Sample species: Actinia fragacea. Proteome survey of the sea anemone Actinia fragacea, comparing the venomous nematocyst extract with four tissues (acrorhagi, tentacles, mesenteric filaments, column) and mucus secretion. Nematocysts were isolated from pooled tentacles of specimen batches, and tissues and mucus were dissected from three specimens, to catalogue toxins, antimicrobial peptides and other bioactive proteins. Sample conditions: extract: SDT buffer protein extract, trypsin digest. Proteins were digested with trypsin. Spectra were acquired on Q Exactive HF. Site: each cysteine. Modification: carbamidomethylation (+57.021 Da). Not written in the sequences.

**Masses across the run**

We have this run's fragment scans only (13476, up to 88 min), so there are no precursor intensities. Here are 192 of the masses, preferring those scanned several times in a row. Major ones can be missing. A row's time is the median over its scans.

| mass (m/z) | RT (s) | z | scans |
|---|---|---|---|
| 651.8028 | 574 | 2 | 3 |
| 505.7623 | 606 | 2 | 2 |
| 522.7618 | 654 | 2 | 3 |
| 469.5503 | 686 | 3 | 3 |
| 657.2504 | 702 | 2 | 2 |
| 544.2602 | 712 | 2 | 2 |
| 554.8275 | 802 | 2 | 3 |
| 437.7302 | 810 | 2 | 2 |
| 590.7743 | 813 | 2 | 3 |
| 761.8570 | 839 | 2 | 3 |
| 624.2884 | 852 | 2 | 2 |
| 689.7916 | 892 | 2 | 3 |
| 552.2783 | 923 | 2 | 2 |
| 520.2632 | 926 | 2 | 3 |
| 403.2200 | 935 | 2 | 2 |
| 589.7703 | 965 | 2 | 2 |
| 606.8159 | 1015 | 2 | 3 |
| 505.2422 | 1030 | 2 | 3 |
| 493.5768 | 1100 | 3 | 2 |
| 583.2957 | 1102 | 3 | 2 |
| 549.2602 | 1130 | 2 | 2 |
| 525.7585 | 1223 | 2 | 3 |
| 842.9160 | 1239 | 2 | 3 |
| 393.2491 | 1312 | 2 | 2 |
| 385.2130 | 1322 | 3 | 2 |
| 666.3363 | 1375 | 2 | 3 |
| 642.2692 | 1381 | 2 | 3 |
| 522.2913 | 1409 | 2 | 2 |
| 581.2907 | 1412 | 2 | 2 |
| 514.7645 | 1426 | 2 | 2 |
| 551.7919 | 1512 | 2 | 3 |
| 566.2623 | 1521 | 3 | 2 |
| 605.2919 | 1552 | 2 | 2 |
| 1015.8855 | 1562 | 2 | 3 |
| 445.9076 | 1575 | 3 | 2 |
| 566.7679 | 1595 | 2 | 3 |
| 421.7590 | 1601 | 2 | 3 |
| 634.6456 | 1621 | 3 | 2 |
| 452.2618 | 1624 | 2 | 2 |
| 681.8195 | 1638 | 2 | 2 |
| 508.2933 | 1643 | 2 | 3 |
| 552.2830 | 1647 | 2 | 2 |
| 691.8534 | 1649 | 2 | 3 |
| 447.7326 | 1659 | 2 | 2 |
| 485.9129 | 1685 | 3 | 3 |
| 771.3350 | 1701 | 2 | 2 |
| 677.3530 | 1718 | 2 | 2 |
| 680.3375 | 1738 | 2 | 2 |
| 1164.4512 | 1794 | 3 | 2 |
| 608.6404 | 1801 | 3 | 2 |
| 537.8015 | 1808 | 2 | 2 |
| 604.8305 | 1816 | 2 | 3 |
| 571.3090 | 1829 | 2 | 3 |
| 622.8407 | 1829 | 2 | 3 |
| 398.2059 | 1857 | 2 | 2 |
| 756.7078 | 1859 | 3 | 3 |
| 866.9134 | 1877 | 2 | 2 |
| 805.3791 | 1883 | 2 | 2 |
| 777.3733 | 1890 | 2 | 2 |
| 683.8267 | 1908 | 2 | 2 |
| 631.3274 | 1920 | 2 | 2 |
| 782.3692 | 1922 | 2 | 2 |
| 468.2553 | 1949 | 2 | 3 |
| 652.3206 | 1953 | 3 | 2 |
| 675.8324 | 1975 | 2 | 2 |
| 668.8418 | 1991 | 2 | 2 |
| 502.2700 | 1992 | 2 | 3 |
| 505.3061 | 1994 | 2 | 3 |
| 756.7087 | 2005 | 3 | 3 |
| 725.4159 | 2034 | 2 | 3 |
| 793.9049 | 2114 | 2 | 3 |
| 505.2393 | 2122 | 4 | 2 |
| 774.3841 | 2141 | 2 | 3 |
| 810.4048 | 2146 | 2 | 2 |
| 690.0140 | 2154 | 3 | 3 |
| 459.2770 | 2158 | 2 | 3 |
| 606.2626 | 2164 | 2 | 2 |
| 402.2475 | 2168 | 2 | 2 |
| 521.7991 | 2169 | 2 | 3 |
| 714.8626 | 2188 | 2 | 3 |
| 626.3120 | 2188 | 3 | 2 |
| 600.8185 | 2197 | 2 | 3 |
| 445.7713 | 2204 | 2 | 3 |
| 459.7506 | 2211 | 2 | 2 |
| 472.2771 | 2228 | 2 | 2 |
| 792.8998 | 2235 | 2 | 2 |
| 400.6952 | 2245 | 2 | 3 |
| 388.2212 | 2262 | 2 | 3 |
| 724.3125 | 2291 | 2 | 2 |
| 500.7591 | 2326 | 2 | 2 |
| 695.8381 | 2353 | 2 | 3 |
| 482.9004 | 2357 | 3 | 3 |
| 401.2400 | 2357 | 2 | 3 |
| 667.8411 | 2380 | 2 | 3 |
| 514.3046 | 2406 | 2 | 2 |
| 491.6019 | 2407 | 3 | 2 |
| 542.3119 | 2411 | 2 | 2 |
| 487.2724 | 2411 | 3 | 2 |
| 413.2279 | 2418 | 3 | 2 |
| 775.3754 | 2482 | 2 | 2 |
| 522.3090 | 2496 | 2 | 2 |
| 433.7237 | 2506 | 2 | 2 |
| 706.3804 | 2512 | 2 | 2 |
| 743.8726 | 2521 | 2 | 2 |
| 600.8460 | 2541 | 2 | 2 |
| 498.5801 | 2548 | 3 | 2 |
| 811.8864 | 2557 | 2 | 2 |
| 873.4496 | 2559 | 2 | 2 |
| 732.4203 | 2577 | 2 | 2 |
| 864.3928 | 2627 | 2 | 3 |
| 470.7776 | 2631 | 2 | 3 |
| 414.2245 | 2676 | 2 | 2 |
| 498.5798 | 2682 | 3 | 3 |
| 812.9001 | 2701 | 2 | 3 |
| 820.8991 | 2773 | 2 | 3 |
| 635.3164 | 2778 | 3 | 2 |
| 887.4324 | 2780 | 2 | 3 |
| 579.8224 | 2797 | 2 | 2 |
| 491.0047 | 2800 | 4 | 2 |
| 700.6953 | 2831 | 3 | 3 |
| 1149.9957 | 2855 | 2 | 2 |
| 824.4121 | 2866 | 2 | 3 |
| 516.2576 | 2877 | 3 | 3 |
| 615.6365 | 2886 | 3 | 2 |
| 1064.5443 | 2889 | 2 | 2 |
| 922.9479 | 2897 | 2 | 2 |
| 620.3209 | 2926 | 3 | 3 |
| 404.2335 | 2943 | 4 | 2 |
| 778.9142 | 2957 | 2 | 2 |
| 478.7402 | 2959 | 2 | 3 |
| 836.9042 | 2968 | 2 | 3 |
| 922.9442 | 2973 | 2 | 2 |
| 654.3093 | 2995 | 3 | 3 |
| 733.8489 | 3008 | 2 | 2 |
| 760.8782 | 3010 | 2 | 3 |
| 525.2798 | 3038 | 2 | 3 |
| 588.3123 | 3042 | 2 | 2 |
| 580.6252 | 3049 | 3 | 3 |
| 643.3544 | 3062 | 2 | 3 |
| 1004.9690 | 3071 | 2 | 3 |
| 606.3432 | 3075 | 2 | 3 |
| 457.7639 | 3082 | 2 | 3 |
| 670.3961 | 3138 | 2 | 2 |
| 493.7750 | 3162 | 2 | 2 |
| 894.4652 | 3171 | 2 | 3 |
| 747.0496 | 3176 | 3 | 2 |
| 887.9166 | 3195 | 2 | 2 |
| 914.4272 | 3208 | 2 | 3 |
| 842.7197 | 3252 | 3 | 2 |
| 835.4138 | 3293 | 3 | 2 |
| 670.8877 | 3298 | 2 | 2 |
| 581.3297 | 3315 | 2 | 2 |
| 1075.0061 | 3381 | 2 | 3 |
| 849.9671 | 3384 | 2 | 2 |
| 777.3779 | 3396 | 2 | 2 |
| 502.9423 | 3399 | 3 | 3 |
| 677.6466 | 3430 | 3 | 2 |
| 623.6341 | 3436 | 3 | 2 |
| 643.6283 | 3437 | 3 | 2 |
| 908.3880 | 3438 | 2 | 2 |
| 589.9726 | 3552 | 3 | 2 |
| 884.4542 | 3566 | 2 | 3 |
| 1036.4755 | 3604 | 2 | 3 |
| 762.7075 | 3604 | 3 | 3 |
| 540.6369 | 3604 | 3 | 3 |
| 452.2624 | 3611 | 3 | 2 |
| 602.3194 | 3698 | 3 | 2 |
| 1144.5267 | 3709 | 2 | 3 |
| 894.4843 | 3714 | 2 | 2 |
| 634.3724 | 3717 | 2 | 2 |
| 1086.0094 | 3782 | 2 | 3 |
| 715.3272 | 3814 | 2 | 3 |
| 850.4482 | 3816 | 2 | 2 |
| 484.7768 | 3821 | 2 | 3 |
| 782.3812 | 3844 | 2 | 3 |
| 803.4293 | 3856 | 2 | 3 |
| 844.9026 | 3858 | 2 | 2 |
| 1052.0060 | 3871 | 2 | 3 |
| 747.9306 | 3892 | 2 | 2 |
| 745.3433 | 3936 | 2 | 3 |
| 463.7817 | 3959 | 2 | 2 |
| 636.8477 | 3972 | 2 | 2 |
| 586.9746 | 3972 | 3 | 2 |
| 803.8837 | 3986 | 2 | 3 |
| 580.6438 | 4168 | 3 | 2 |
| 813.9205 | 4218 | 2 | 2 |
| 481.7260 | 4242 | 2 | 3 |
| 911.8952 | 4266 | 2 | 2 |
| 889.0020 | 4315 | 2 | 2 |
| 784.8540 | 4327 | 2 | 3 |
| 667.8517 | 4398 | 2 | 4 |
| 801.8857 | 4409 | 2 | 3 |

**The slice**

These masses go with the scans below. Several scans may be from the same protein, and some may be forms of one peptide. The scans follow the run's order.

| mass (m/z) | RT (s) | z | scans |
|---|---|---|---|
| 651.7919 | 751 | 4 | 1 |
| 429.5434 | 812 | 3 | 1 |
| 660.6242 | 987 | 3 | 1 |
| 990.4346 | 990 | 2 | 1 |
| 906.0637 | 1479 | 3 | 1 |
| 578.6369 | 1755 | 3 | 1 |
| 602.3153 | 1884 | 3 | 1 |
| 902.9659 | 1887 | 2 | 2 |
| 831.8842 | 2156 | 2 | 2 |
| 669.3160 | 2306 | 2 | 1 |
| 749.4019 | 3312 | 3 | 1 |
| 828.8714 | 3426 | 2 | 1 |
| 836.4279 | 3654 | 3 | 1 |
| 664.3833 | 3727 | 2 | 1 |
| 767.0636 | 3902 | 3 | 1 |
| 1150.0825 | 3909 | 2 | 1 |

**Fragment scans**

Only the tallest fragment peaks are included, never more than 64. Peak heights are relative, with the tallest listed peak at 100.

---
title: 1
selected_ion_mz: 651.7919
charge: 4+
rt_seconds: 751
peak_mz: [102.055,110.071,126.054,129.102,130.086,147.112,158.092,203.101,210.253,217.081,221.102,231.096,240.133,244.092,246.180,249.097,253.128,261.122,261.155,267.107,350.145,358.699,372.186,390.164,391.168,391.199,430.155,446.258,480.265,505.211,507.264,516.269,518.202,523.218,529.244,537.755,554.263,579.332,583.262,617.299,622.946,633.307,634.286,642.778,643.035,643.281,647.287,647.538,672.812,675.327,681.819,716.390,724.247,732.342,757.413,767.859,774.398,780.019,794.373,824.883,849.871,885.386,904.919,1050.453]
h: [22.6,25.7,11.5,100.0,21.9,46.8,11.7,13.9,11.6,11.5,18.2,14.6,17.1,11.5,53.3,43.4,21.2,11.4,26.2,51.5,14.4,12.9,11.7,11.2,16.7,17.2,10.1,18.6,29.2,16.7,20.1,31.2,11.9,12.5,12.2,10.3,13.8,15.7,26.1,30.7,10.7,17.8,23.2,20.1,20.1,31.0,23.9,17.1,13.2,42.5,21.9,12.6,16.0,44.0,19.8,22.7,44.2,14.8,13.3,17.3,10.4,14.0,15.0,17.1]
Explained peaks: 102.06 a1; 110.07 Imm-H; 129.10 y1-18; 130.09 y1-17; 147.11 y1; 203.10 TE-28 internal; 217.08 SE internal; 231.10 TE internal; 244.09 EN internal; 246.18 y2; 249.10 b2-18; 267.11 b2; 350.15 b3-18; 430.16 NDAE internal; 446.26 y4; 507.26 y9-18(2+); 516.27 y9(2+); 617.30 y11(2+); 647.29 precursor-18(4+); 647.54 precursor-17(4+); 672.81 y12-18(2+); 675.33 y6; 681.82 y12(2+); 732.34 y13(2+); 767.86 y14(2+); 774.40 y7; 780.02 y21(3+); 824.88 y15(2+)
Likeliest peptide: EHTEKDSENATESDEKVNDAEVK (0.99)

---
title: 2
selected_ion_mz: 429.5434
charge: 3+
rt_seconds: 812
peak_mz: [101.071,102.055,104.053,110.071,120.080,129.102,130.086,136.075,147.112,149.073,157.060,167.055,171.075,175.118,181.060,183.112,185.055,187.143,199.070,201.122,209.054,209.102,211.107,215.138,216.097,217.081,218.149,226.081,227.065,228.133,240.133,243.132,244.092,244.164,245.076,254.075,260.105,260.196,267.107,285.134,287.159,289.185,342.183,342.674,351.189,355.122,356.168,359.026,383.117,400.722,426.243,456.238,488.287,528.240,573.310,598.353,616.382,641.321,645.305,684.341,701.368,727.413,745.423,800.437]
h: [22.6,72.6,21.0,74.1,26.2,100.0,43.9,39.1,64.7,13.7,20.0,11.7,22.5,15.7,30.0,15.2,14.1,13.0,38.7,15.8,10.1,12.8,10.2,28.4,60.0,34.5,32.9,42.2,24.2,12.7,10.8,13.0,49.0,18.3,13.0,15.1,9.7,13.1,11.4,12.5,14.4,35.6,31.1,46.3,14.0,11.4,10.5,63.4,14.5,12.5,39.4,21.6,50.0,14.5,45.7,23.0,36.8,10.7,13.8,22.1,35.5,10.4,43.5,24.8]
Explained peaks: 101.07 Imm-Q; 102.06 Imm-E; 110.07 Imm-H; 120.08 Imm-F; 129.10 y1-18; 130.09 y1-17; 147.11 y1; 201.12 y2-17; 209.10 HA internal; 216.10 a2; 218.15 y2; 226.08 b2-18; 227.07 b2-17; 228.13 VQ internal; 244.09 b2; 285.13 FH internal; 287.16 y5(2+); 289.19 y3; 342.67 y6-17(2+); 351.19 y6(2+); 356.17 FHA internal; 400.72 y7(2+); 426.24 y4; 456.24 y8-18(2+); 573.31 y5; 684.34 y6-17; 701.37 y6; 800.44 y7
Likeliest peptide: NENEVQFHAAK (0.99)

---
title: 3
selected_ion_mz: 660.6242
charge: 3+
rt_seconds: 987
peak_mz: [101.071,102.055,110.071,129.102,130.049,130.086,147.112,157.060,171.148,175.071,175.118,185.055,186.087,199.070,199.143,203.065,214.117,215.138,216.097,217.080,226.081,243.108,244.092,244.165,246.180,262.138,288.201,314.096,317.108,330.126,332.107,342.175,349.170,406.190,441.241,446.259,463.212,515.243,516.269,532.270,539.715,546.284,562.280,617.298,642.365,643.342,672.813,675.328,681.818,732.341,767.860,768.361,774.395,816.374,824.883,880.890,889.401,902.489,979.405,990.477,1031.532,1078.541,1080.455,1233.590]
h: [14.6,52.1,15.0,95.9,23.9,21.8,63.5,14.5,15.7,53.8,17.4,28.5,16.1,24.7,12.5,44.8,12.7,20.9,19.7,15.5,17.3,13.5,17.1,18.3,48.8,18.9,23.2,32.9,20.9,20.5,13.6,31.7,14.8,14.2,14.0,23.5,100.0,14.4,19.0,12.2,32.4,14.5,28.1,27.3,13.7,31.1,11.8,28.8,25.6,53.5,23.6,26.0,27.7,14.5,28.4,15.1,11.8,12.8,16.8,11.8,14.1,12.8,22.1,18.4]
Relative to scan 1, the neutral mass is about 624.29 Da lighter. The peaks in common include scan 1's y6, y7, y9(2+), y11(2+), y12(2+), y13(2+), y14(2+) and y15(2+).
Explained peaks: 102.06 Imm-E; 129.10 y1-18; 130.09 y1-17; 147.11 y1; 175.07 a2; 185.06 b2-18; 186.09 NA internal; 199.07 SE-18 internal; 203.07 b2; 214.12 VN internal; 216.10 EN-28 internal; 217.08 SE internal; 226.08 EN-18 internal; 244.09 EN internal; 246.18 y2; 314.10 b3-18; 332.11 b3; 446.26 y4; 516.27 y9(2+); 617.30 y11(2+); 672.81 y12-18(2+); 675.33 y6; 681.82 y12(2+); 732.34 y13(2+); 767.86 y14(2+); 768.36 y14(2+) iso1; 774.40 y7; 816.37 y15-17(2+); 824.88 y15(2+); 880.89 y16-17(2+); 889.40 y16(2+); 902.49 y8; 1031.53 y9; 1233.59 y11
Likeliest peptide: DSENATESDEKVNDAEVK (0.99)

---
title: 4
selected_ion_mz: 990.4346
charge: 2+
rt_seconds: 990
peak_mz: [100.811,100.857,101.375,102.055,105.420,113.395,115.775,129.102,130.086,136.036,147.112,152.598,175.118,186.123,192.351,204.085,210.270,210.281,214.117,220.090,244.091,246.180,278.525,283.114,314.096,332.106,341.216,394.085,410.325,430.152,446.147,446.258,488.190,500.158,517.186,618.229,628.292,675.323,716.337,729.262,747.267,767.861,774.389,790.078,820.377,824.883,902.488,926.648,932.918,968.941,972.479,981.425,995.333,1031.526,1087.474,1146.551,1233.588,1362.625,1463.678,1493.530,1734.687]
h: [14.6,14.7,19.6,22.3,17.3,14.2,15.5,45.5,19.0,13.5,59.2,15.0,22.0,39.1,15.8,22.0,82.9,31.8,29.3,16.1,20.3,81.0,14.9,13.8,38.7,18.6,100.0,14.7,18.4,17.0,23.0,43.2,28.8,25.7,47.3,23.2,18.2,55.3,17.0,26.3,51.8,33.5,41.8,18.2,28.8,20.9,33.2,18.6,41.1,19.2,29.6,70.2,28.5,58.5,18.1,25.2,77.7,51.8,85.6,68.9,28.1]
Same neutral mass as scan 3, at another charge and at about the same time. Shared peaks include that scan's y4, y6, y7, y8, y9, y11, y14(2+) and y15(2+).
Explained peaks: 102.06 Imm-E; 129.10 y1-18; 130.09 y1-17; 147.11 y1; 186.12 VN-28 internal; 214.12 VN internal; 244.09 EN internal; 246.18 y2; 314.10 b3-18; 332.11 b3; 430.15 NDAE internal; 446.15 b4; 446.26 y4; 500.16 b5-17; 517.19 b5; 618.23 b6; 675.32 y6; 729.26 b7-18; 747.27 b7; 767.86 y14(2+); 774.39 y7; 824.88 y15(2+); 902.49 y8; 932.92 y17(2+); 981.43 precursor-18(2+); 1031.53 y9; 1146.55 y10; 1233.59 y11; 1362.63 y12; 1463.68 y13; 1734.69 b16
Likeliest peptide: DSENATESDEKVNDAEVK (0.99)

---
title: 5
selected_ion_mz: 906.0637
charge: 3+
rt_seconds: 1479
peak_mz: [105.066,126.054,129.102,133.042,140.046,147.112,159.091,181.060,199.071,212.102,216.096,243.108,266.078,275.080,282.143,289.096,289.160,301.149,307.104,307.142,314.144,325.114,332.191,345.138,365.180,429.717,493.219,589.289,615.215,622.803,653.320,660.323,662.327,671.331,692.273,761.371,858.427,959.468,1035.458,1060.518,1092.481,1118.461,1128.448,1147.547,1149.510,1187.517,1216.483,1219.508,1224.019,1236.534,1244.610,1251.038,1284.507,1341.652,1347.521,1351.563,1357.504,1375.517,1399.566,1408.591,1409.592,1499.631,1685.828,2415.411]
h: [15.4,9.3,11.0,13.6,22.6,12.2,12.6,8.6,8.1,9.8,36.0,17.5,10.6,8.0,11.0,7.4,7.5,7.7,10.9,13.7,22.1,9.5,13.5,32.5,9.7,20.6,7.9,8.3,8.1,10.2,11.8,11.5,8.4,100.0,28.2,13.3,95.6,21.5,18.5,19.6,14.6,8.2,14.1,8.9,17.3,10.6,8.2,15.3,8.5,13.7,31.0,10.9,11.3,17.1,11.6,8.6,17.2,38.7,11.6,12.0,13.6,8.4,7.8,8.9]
Explained peaks: 129.10 y1-18; 133.04 Imm-C(cam); 147.11 y1; 159.09 Imm-W; 199.07 b2-17; 216.10 b2; 243.11 QN internal; 282.14 PPS internal; 314.14 QNA internal; 332.19 y3; 345.14 b3; 429.72 y8(2+); 589.29 y5; 622.80 y12(2+); 660.32 y6; 662.33 y13-18(2+); 671.33 y13(2+); 761.37 y7; 858.43 y8; 959.47 y9; 1060.52 y10; 1128.45 b9; 1147.55 y11; 1244.61 y12; 1251.04 y22(2+); 1341.65 y13; 1347.52 a11; 1357.50 b11-18; 1375.52 b11
Likeliest peptide: SQEWTETHESCPPSTTPTAEQNAK (0.99)

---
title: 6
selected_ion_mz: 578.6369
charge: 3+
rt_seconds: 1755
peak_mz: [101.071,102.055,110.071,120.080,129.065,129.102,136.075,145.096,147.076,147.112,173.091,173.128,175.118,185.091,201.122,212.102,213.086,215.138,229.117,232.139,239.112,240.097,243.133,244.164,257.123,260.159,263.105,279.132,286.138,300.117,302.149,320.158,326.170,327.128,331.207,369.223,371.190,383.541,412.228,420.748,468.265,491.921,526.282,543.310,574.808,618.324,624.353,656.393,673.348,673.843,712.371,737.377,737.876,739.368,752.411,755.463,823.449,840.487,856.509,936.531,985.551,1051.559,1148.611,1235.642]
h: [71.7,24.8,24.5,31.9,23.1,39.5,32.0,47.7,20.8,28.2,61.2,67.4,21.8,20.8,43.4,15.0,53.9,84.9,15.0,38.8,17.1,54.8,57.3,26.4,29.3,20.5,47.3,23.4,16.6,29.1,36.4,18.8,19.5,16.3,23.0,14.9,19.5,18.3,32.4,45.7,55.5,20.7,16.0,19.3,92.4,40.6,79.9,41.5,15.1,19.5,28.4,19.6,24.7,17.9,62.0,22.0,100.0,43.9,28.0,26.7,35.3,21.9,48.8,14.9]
Explained peaks: 101.07 Imm-Q; 102.06 Imm-E; 110.07 Imm-H; 175.12 y1; 185.09 SP internal; 201.12 DI-28 internal; 213.09 PD internal; 215.14 a2; 229.12 DI internal; 232.14 y2; 243.13 b2; 257.12 QQ internal; 300.12 SPD internal; 326.17 PDI internal; 331.21 y3; 371.19 b3; 412.23 y8(2+); 468.27 y4; 526.28 y10(2+); 574.81 y11(2+); 618.32 y12(2+); 624.35 y6; 673.35 y13-18(2+); 673.84 y13-17(2+); 737.38 y14-18(2+); 737.88 y14-17(2+); 752.41 y7; 823.45 y8; 936.53 y9; 1051.56 y10; 1148.61 y11; 1235.64 y12
Likeliest peptide: IEQQSPDIAQGVHVGR (0.99)

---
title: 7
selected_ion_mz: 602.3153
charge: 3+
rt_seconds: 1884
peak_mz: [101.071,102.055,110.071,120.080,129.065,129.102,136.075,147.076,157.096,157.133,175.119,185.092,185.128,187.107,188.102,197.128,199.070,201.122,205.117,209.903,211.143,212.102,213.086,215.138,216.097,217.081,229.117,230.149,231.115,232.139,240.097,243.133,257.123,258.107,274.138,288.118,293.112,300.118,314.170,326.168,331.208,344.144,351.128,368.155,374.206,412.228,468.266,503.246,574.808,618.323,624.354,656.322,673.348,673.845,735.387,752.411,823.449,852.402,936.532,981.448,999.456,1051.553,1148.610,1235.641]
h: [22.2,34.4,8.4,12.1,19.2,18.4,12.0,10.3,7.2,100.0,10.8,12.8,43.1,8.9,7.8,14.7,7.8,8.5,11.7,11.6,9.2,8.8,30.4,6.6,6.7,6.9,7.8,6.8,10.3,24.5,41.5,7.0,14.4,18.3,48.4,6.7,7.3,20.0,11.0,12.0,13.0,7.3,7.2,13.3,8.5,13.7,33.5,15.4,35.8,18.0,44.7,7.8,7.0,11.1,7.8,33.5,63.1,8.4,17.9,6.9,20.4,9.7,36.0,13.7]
Relative to scan 6, this peptide measures about 71.04 Da heavier. Shared peaks include scan 6's y8, y8(2+), y9, y10, y11, y11(2+), y12 and y12(2+). Moved by the same mass: that scan's b2 to 314.17 (b3 here).
Explained peaks: 101.07 Imm-Q; 102.06 Imm-E; 110.07 Imm-H; 129.10 GV-28 internal; 157.10 GV internal; 157.13 a2; 175.12 y1; 185.09 SP internal; 185.13 b2; 188.10 QS-28 internal; 201.12 DI-28 internal; 213.09 PD internal; 215.14 IE-28 internal; 216.10 QS internal; 229.12 DI internal; 232.14 y2; 240.10 EQ-18 internal; 243.13 IE internal; 257.12 QQ internal; 258.11 EQ internal; 300.12 SPD internal; 314.17 b3; 326.17 PDI internal; 331.21 y3; 412.23 y8(2+); 468.27 y4; 574.81 y11(2+); 618.32 y12(2+); 624.35 y6; 673.35 y13-18(2+); 673.85 y13-17(2+); 735.39 y7-17; 752.41 y7; 823.45 y8; 936.53 y9; 1051.55 y10; 1148.61 y11; 1235.64 y12
Likeliest peptide: AIEQQSPDIAQGVHVGR (0.99)

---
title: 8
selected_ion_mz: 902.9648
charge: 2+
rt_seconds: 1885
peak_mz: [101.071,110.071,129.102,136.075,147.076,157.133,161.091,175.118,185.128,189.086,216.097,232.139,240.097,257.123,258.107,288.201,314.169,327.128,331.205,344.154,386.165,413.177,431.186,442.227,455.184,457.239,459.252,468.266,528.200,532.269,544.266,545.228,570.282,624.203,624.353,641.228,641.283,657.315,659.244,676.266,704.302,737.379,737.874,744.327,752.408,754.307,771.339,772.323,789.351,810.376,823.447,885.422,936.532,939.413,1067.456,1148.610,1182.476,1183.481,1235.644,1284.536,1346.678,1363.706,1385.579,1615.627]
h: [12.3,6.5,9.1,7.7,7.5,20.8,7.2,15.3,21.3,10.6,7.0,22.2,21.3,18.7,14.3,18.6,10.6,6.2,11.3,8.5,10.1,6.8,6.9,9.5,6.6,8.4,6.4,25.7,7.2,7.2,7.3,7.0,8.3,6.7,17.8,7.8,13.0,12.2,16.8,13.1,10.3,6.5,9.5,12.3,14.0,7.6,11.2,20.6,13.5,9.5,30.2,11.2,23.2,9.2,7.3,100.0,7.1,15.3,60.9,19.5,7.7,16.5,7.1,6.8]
Same neutral mass as scan 7, in a different charge state and at about the same time. Shared peaks include scan 7's y3, y4, y6, y7, y8, y9, y11 and y12.
Explained peaks: 101.07 Imm-Q; 110.07 Imm-H; 157.13 a2; 175.12 y1; 185.13 b2; 216.10 QS internal; 232.14 y2; 240.10 EQ-18 internal; 257.12 QQ internal; 258.11 EQ internal; 314.17 b3; 331.21 y3; 344.15 QQS internal; 386.17 EQQ internal; 442.23 b4; 468.27 y4; 570.28 b5; 624.35 y6; 657.32 b6; 737.38 y14-18(2+); 737.87 y14-18(2+) iso1; 752.41 y7; 823.45 y8; 936.53 y9; 1148.61 y11; 1235.64 y12; 1346.68 y13-17; 1363.71 y13
Likeliest peptide: AIEQQSPDIAQGVHVGR (0.99)

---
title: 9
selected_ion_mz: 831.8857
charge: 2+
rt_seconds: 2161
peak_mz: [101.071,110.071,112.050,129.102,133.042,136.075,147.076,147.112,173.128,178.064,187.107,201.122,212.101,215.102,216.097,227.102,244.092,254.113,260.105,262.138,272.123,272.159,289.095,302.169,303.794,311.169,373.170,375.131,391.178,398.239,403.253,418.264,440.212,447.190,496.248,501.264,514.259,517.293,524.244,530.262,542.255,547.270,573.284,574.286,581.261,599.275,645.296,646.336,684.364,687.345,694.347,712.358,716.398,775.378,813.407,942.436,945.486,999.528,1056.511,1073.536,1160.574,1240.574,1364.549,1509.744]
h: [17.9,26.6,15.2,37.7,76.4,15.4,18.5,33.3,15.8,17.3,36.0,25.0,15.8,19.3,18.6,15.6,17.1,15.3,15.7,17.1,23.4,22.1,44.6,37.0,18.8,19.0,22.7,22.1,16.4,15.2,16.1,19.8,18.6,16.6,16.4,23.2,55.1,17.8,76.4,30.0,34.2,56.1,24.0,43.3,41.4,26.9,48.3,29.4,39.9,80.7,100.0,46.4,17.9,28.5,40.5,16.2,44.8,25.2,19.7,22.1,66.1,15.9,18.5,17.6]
Explained peaks: 101.07 Imm-Q; 129.10 y1-18; 133.04 Imm-C(cam); 147.11 y1; 187.11 a2; 215.10 b2; 262.14 y2; 373.17 y3-18; 375.13 b3; 391.18 y3; 547.27 y5; 646.34 y6; 775.38 y7; 945.49 y9; 1056.51 y10-17; 1073.54 y10; 1160.57 y11
Likeliest peptide: DVCQSQGLEVGVEDK (0.99)

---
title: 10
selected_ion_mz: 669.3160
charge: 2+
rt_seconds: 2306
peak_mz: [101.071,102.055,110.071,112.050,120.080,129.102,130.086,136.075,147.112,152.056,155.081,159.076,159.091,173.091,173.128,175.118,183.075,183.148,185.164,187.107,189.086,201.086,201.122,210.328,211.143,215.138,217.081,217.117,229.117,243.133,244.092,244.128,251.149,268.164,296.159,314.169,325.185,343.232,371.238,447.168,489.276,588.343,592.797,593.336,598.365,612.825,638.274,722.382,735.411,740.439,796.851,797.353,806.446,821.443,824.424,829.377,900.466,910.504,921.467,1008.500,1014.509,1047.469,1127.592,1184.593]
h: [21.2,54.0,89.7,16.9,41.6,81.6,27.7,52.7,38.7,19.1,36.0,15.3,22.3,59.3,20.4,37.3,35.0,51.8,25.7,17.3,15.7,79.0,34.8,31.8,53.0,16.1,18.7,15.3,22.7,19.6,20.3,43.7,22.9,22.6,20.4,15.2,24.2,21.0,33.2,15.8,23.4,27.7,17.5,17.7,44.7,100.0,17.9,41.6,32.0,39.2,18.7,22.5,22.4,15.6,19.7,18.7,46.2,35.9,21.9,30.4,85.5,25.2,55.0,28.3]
Explained peaks: 102.06 a1; 120.08 Imm-F; 173.09 a2; 175.12 y1; 183.08 b2-18; 201.09 b2; 489.28 y4; 588.34 y5; 735.41 y6; 806.45 y7; 921.47 y8; 1008.50 y9
Likeliest peptide: EAESDAFVNISR (0.90)

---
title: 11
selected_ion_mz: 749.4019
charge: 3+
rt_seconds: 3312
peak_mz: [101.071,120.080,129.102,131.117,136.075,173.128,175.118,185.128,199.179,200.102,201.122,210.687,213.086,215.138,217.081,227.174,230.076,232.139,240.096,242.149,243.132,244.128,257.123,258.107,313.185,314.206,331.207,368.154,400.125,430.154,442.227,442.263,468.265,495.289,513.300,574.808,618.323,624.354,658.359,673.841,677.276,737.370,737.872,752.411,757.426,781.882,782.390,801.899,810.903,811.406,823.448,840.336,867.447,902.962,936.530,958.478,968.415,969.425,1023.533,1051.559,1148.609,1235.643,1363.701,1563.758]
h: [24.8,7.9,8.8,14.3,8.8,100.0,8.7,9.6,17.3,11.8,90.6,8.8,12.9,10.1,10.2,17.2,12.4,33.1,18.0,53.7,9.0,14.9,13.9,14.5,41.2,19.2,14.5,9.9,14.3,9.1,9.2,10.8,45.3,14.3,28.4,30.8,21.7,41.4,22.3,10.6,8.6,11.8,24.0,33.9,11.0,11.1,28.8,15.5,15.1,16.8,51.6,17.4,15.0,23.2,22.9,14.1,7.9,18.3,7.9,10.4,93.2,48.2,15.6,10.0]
Relative to scan 7, this peptide measures about 441.26 Da heavier. The peaks in common include scan 7's y7, y8, y9, y10, y11, y11(2+), y12 and y12(2+).
Explained peaks: 101.07 Imm-Q; 173.13 a2; 175.12 y1; 185.13 AI internal; 200.10 QA internal; 201.12 b2; 213.09 PD internal; 215.14 IE-28 internal; 232.14 y2; 240.10 EQ-18 internal; 242.15 LQ internal; 243.13 IE internal; 257.12 QQ internal; 258.11 EQ internal; 313.19 LQA internal; 314.21 b3; 331.21 y3; 442.23 QAIE internal; 442.26 b4; 468.27 y4; 495.29 b5-18; 513.30 b5; 574.81 y11(2+); 618.32 y12(2+); 624.35 y6; 673.84 y13-17(2+); 737.37 y14-18(2+); 737.87 y14-17(2+); 752.41 y7; 801.90 y15-18(2+); 810.90 y15(2+); 811.41 y15(2+) iso1; 823.45 y8; 867.45 y16(2+); 902.96 y17(2+); 936.53 y9; 958.48 y18-17(2+); 1023.53 y19(2+); 1051.56 y10; 1148.61 y11; 1235.64 y12; 1363.70 y13
Likeliest peptide: TVLQAIEQQSPDIAQGVHVGR (0.99)

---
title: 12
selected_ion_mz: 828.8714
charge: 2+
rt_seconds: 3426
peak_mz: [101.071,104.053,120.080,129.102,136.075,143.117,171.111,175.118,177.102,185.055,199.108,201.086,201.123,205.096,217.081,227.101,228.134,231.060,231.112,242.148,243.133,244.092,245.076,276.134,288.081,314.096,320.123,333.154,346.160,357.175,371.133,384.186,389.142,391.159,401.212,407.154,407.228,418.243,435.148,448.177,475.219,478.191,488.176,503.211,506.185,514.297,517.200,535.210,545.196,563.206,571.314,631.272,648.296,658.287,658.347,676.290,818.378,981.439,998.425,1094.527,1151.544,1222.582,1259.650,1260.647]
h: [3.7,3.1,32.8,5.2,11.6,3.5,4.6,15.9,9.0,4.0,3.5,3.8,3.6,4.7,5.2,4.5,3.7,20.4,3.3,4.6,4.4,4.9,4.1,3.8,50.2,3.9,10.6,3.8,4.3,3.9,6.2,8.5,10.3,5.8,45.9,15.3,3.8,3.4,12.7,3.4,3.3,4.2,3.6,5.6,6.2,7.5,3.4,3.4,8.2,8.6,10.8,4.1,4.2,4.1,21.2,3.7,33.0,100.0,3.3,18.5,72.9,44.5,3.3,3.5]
Explained peaks: 120.08 Imm-F; 136.08 Imm-Y; 143.12 GI-28 internal; 171.11 GI internal; 175.12 y1; 177.10 GF-28 internal; 199.11 PE-28 internal; 205.10 GF internal; 227.10 PE internal; 231.06 b2; 242.15 AGI internal; 276.13 GFA internal; 288.08 b3; 320.12 DGF internal; 333.15 GFAG internal; 384.19 y3-17; 391.16 DGFA internal; 401.21 y3; 407.15 a4; 435.15 b4; 478.19 a5; 488.18 b5-18; 506.19 b5; 514.30 y4; 535.21 a6; 545.20 b6-18; 563.21 b6; 571.31 y5; 648.30 a7; 658.35 y6; 676.29 b7; 818.38 y7; 981.44 y8; 1094.53 y9; 1151.54 y10; 1222.58 y11
Likeliest peptide: DDGFAGIYCSGLPER (0.99)

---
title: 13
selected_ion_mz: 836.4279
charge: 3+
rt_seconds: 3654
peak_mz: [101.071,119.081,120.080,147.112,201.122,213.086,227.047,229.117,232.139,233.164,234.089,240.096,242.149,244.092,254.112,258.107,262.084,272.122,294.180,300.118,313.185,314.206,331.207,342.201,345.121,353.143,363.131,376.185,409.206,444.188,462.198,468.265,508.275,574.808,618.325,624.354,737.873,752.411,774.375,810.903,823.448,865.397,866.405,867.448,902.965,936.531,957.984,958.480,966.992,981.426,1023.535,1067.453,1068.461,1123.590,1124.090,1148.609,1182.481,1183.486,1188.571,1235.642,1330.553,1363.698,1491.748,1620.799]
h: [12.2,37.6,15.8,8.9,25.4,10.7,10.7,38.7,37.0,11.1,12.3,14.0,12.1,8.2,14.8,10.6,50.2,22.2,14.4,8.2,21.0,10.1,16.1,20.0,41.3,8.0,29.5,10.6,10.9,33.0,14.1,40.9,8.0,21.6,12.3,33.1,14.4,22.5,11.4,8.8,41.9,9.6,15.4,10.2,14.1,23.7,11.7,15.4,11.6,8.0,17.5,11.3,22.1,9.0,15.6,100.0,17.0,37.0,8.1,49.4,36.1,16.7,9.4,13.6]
Compared with scan 11, this peptide measures about 261.08 Da heavier. The peaks in common include scan 11's y11(2+), y12, y12(2+), y13, y15(2+), y16(2+), y17(2+) and y19(2+). Shifted by that mass: scan 11's b2 to 462.20 (b4 here), b5 to 774.38 (b7 here).
Explained peaks: 101.07 Imm-Q; 201.12 TV internal; 213.09 PD internal; 229.12 DI internal; 232.14 y2; 234.09 a2; 240.10 EQ-18 internal; 242.15 LQ internal; 258.11 EQ internal; 262.08 b2; 300.12 SPD internal; 313.19 LQA internal; 314.21 TVL internal; 331.21 y3; 345.12 b3-18; 363.13 b3; 444.19 b4-18; 462.20 b4; 468.27 y4; 574.81 y11(2+); 618.33 y12(2+); 624.35 y6; 737.87 y14-17(2+); 752.41 y7; 774.38 b7; 810.90 y15(2+); 823.45 y8; 867.45 y16(2+); 902.97 y17(2+); 936.53 y9; 957.98 y18-18(2+); 958.48 y18-17(2+); 966.99 y18(2+); 1023.54 y19(2+); 1123.59 y21(2+); 1124.09 y21(2+) iso1; 1148.61 y11; 1235.64 y12; 1363.70 y13; 1491.75 y14; 1620.80 y15
Likeliest peptide: TCTVLQAIEQQSPDIAQGVHVGR (0.99)

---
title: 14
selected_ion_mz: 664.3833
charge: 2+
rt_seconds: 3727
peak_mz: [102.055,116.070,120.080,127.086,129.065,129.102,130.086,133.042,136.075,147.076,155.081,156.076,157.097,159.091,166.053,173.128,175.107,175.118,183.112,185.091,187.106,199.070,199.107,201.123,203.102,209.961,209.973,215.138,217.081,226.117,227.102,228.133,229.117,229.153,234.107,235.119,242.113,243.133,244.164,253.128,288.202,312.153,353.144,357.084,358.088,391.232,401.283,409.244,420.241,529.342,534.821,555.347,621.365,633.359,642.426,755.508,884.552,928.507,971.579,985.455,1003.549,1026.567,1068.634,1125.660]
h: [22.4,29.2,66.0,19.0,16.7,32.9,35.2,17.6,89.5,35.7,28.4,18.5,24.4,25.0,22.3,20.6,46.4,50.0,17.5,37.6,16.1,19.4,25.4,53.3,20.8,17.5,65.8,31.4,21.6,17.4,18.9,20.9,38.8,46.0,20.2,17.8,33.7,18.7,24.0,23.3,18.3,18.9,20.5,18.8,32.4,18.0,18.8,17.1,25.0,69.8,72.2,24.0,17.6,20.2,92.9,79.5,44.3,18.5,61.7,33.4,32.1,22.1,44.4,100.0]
Explained peaks: 102.06 Imm-E; 175.11 a2; 175.12 y1; 185.09 b2-18; 203.10 b2; 242.11 b3-18; 288.20 y2; 401.28 y3; 529.34 y4; 534.82 y9(2+); 642.43 y5; 755.51 y6; 884.55 y7; 971.58 y8; 1068.63 y9; 1125.66 y10
Likeliest peptide: TTGPSELIQILR (0.99)

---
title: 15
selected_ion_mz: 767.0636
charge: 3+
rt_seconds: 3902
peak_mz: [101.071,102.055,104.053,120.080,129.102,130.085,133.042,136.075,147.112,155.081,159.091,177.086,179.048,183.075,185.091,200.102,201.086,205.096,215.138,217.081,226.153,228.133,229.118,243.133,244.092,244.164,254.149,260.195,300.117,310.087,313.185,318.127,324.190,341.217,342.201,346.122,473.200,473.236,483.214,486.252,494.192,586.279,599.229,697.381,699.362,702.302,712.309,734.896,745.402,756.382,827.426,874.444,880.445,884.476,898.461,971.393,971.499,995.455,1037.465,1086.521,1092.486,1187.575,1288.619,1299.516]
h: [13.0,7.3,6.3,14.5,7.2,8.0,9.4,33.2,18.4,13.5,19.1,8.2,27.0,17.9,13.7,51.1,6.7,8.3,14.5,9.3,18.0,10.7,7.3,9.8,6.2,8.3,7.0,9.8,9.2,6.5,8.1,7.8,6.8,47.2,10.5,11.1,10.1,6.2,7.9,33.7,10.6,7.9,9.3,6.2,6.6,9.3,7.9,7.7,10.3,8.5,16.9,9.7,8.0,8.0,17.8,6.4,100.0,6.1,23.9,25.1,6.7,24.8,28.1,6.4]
Explained peaks: 101.07 Imm-Q; 102.06 Imm-E; 129.10 y1-18; 130.09 y1-17; 147.11 y1; 183.08 b2-17; 200.10 b2; 201.09 EA internal; 215.14 LT internal; 217.08 TD internal; 228.13 QV internal; 229.12 VE internal; 243.13 EL internal; 244.09 EN internal; 260.20 y2; 300.12 TTD-18 internal; 313.19 b3; 318.13 TTD internal; 486.25 y8(2+); 599.23 PENEE internal; 712.31 PENEEL internal; 745.40 y6; 756.38 b7; 827.43 b8; 874.44 y7; 880.45 b9-18; 898.46 b9; 971.50 y8; 1086.52 y9; 1187.58 y10; 1288.62 y11
Likeliest peptide: AQLSQVEAALTTDPENEELLK (0.99)

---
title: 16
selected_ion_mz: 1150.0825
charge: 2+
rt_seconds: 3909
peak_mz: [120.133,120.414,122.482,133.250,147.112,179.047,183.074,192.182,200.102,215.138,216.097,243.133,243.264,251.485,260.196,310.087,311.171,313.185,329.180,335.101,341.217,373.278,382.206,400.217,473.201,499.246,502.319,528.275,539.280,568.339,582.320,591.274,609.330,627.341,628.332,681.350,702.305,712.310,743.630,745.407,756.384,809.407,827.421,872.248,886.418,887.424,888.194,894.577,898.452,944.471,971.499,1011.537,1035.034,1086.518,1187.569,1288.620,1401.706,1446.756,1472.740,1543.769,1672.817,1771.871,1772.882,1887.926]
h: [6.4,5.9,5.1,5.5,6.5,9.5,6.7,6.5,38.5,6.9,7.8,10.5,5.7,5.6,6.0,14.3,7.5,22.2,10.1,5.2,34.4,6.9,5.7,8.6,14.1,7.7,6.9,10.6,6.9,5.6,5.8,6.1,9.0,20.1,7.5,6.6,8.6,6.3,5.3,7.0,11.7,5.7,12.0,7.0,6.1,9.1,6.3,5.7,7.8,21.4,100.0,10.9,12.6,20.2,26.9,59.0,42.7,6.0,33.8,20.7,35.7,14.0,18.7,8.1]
The same neutral mass as scan 15, at another charge and at about the same time. Shared peaks include that scan's b9, y1, y2, y6, y8, y9, y10 and y11.
Explained peaks: 147.11 y1; 183.07 b2-17; 200.10 b2; 215.14 LT internal; 216.10 SQ internal; 243.13 EL internal; 260.20 y2; 311.17 QLS-18 internal; 313.19 b3; 329.18 QLS internal; 373.28 y3; 382.21 b4-18; 400.22 b4; 502.32 y4; 528.28 b5; 609.33 b6-18; 627.34 b6; 712.31 PENEEL internal; 745.41 y6; 756.38 b7; 809.41 b8-18; 827.42 b8; 898.45 b9; 971.50 y8; 1011.54 b10; 1086.52 y9; 1187.57 y10; 1288.62 y11; 1401.71 y12; 1472.74 y13; 1543.77 y14; 1672.82 y15; 1771.87 y16; 1772.88 y16 iso1
Likeliest peptide: AQLSQVEAALTTDPENEELLK (0.99)

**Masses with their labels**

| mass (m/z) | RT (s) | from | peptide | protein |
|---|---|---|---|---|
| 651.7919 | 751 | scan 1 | EHTEKDSENATESDEKVNDAEVK | Protein DEK-like (A0A6P8ITV5) |
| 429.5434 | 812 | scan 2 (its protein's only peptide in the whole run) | NENEVQFHAAK | UBX domain-containing protein 1-A-like (A0A6P8HQG7) (rests on one peptide) |
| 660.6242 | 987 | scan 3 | DSENATESDEKVNDAEVK | Protein DEK-like (A0A6P8ITV5) |
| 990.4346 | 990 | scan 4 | DSENATESDEKVNDAEVK | Protein DEK-like (A0A6P8ITV5) |
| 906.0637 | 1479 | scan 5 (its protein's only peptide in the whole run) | SQEWTETHESCPPSTTPTAEQNAK | Peripheral plasma membrane protein CASK-like (A0A6P8I282) (rests on one peptide) |
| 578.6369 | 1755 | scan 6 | IEQQSPDIAQGVHVGR | S-adenosylmethionine synthase (A0A6P8IT12) |
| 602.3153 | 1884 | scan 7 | AIEQQSPDIAQGVHVGR | S-adenosylmethionine synthase (A0A6P8IT12) |
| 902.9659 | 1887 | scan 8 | AIEQQSPDIAQGVHVGR | S-adenosylmethionine synthase (A0A6P8IT12) |
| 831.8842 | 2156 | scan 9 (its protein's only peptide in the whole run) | DVCQSQGLEVGVEDK | Signal recognition particle 19 kDa protein-like (A0A6P8J9I0) (rests on one peptide) |
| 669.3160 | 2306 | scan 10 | EAESDAFVNISR | acylaminoacyl-peptidase (A0A6P8IIH6) |
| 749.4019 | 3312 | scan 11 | TVLQAIEQQSPDIAQGVHVGR | S-adenosylmethionine synthase (A0A6P8IT12) |
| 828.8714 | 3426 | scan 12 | DDGFAGIYCSGLPER | acylaminoacyl-peptidase (A0A6P8IIH6) |
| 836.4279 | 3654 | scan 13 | TCTVLQAIEQQSPDIAQGVHVGR | S-adenosylmethionine synthase (A0A6P8IT12) |
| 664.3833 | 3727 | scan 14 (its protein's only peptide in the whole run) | TTGPSELIQILR | 2-amino-3-ketobutyrate coenzyme A ligase, mitochondrial (A0A6P8J2K4) (rests on one peptide) |
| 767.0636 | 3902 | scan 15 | AQLSQVEAALTTDPENEELLK | Survival of motor neuron-related-splicing factor 30 (A0A6P8I3I0) |
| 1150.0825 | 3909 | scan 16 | AQLSQVEAALTTDPENEELLK | Survival of motor neuron-related-splicing factor 30 (A0A6P8I3I0) |

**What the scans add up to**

- Scans 1, 3 and 4: 2 peptides of Protein DEK-like (LOC116304107, A0A6P8ITV5, Actinia tenebrosa). These scans cover residues 20-42 of its 327 residues.
- Scans 6, 7, 8, 11 and 13: 4 peptides of S-adenosylmethionine synthase (LOC116303935, A0A6P8IT12, Actinia tenebrosa). These scans cover residues 116-138 of its 426 residues.
- Scans 10 and 12: 2 peptides of acylaminoacyl-peptidase (LOC116301430, A0A6P8IIH6, Actinia tenebrosa). These scans cover residues 351-365 and 701-712 of its 719 residues.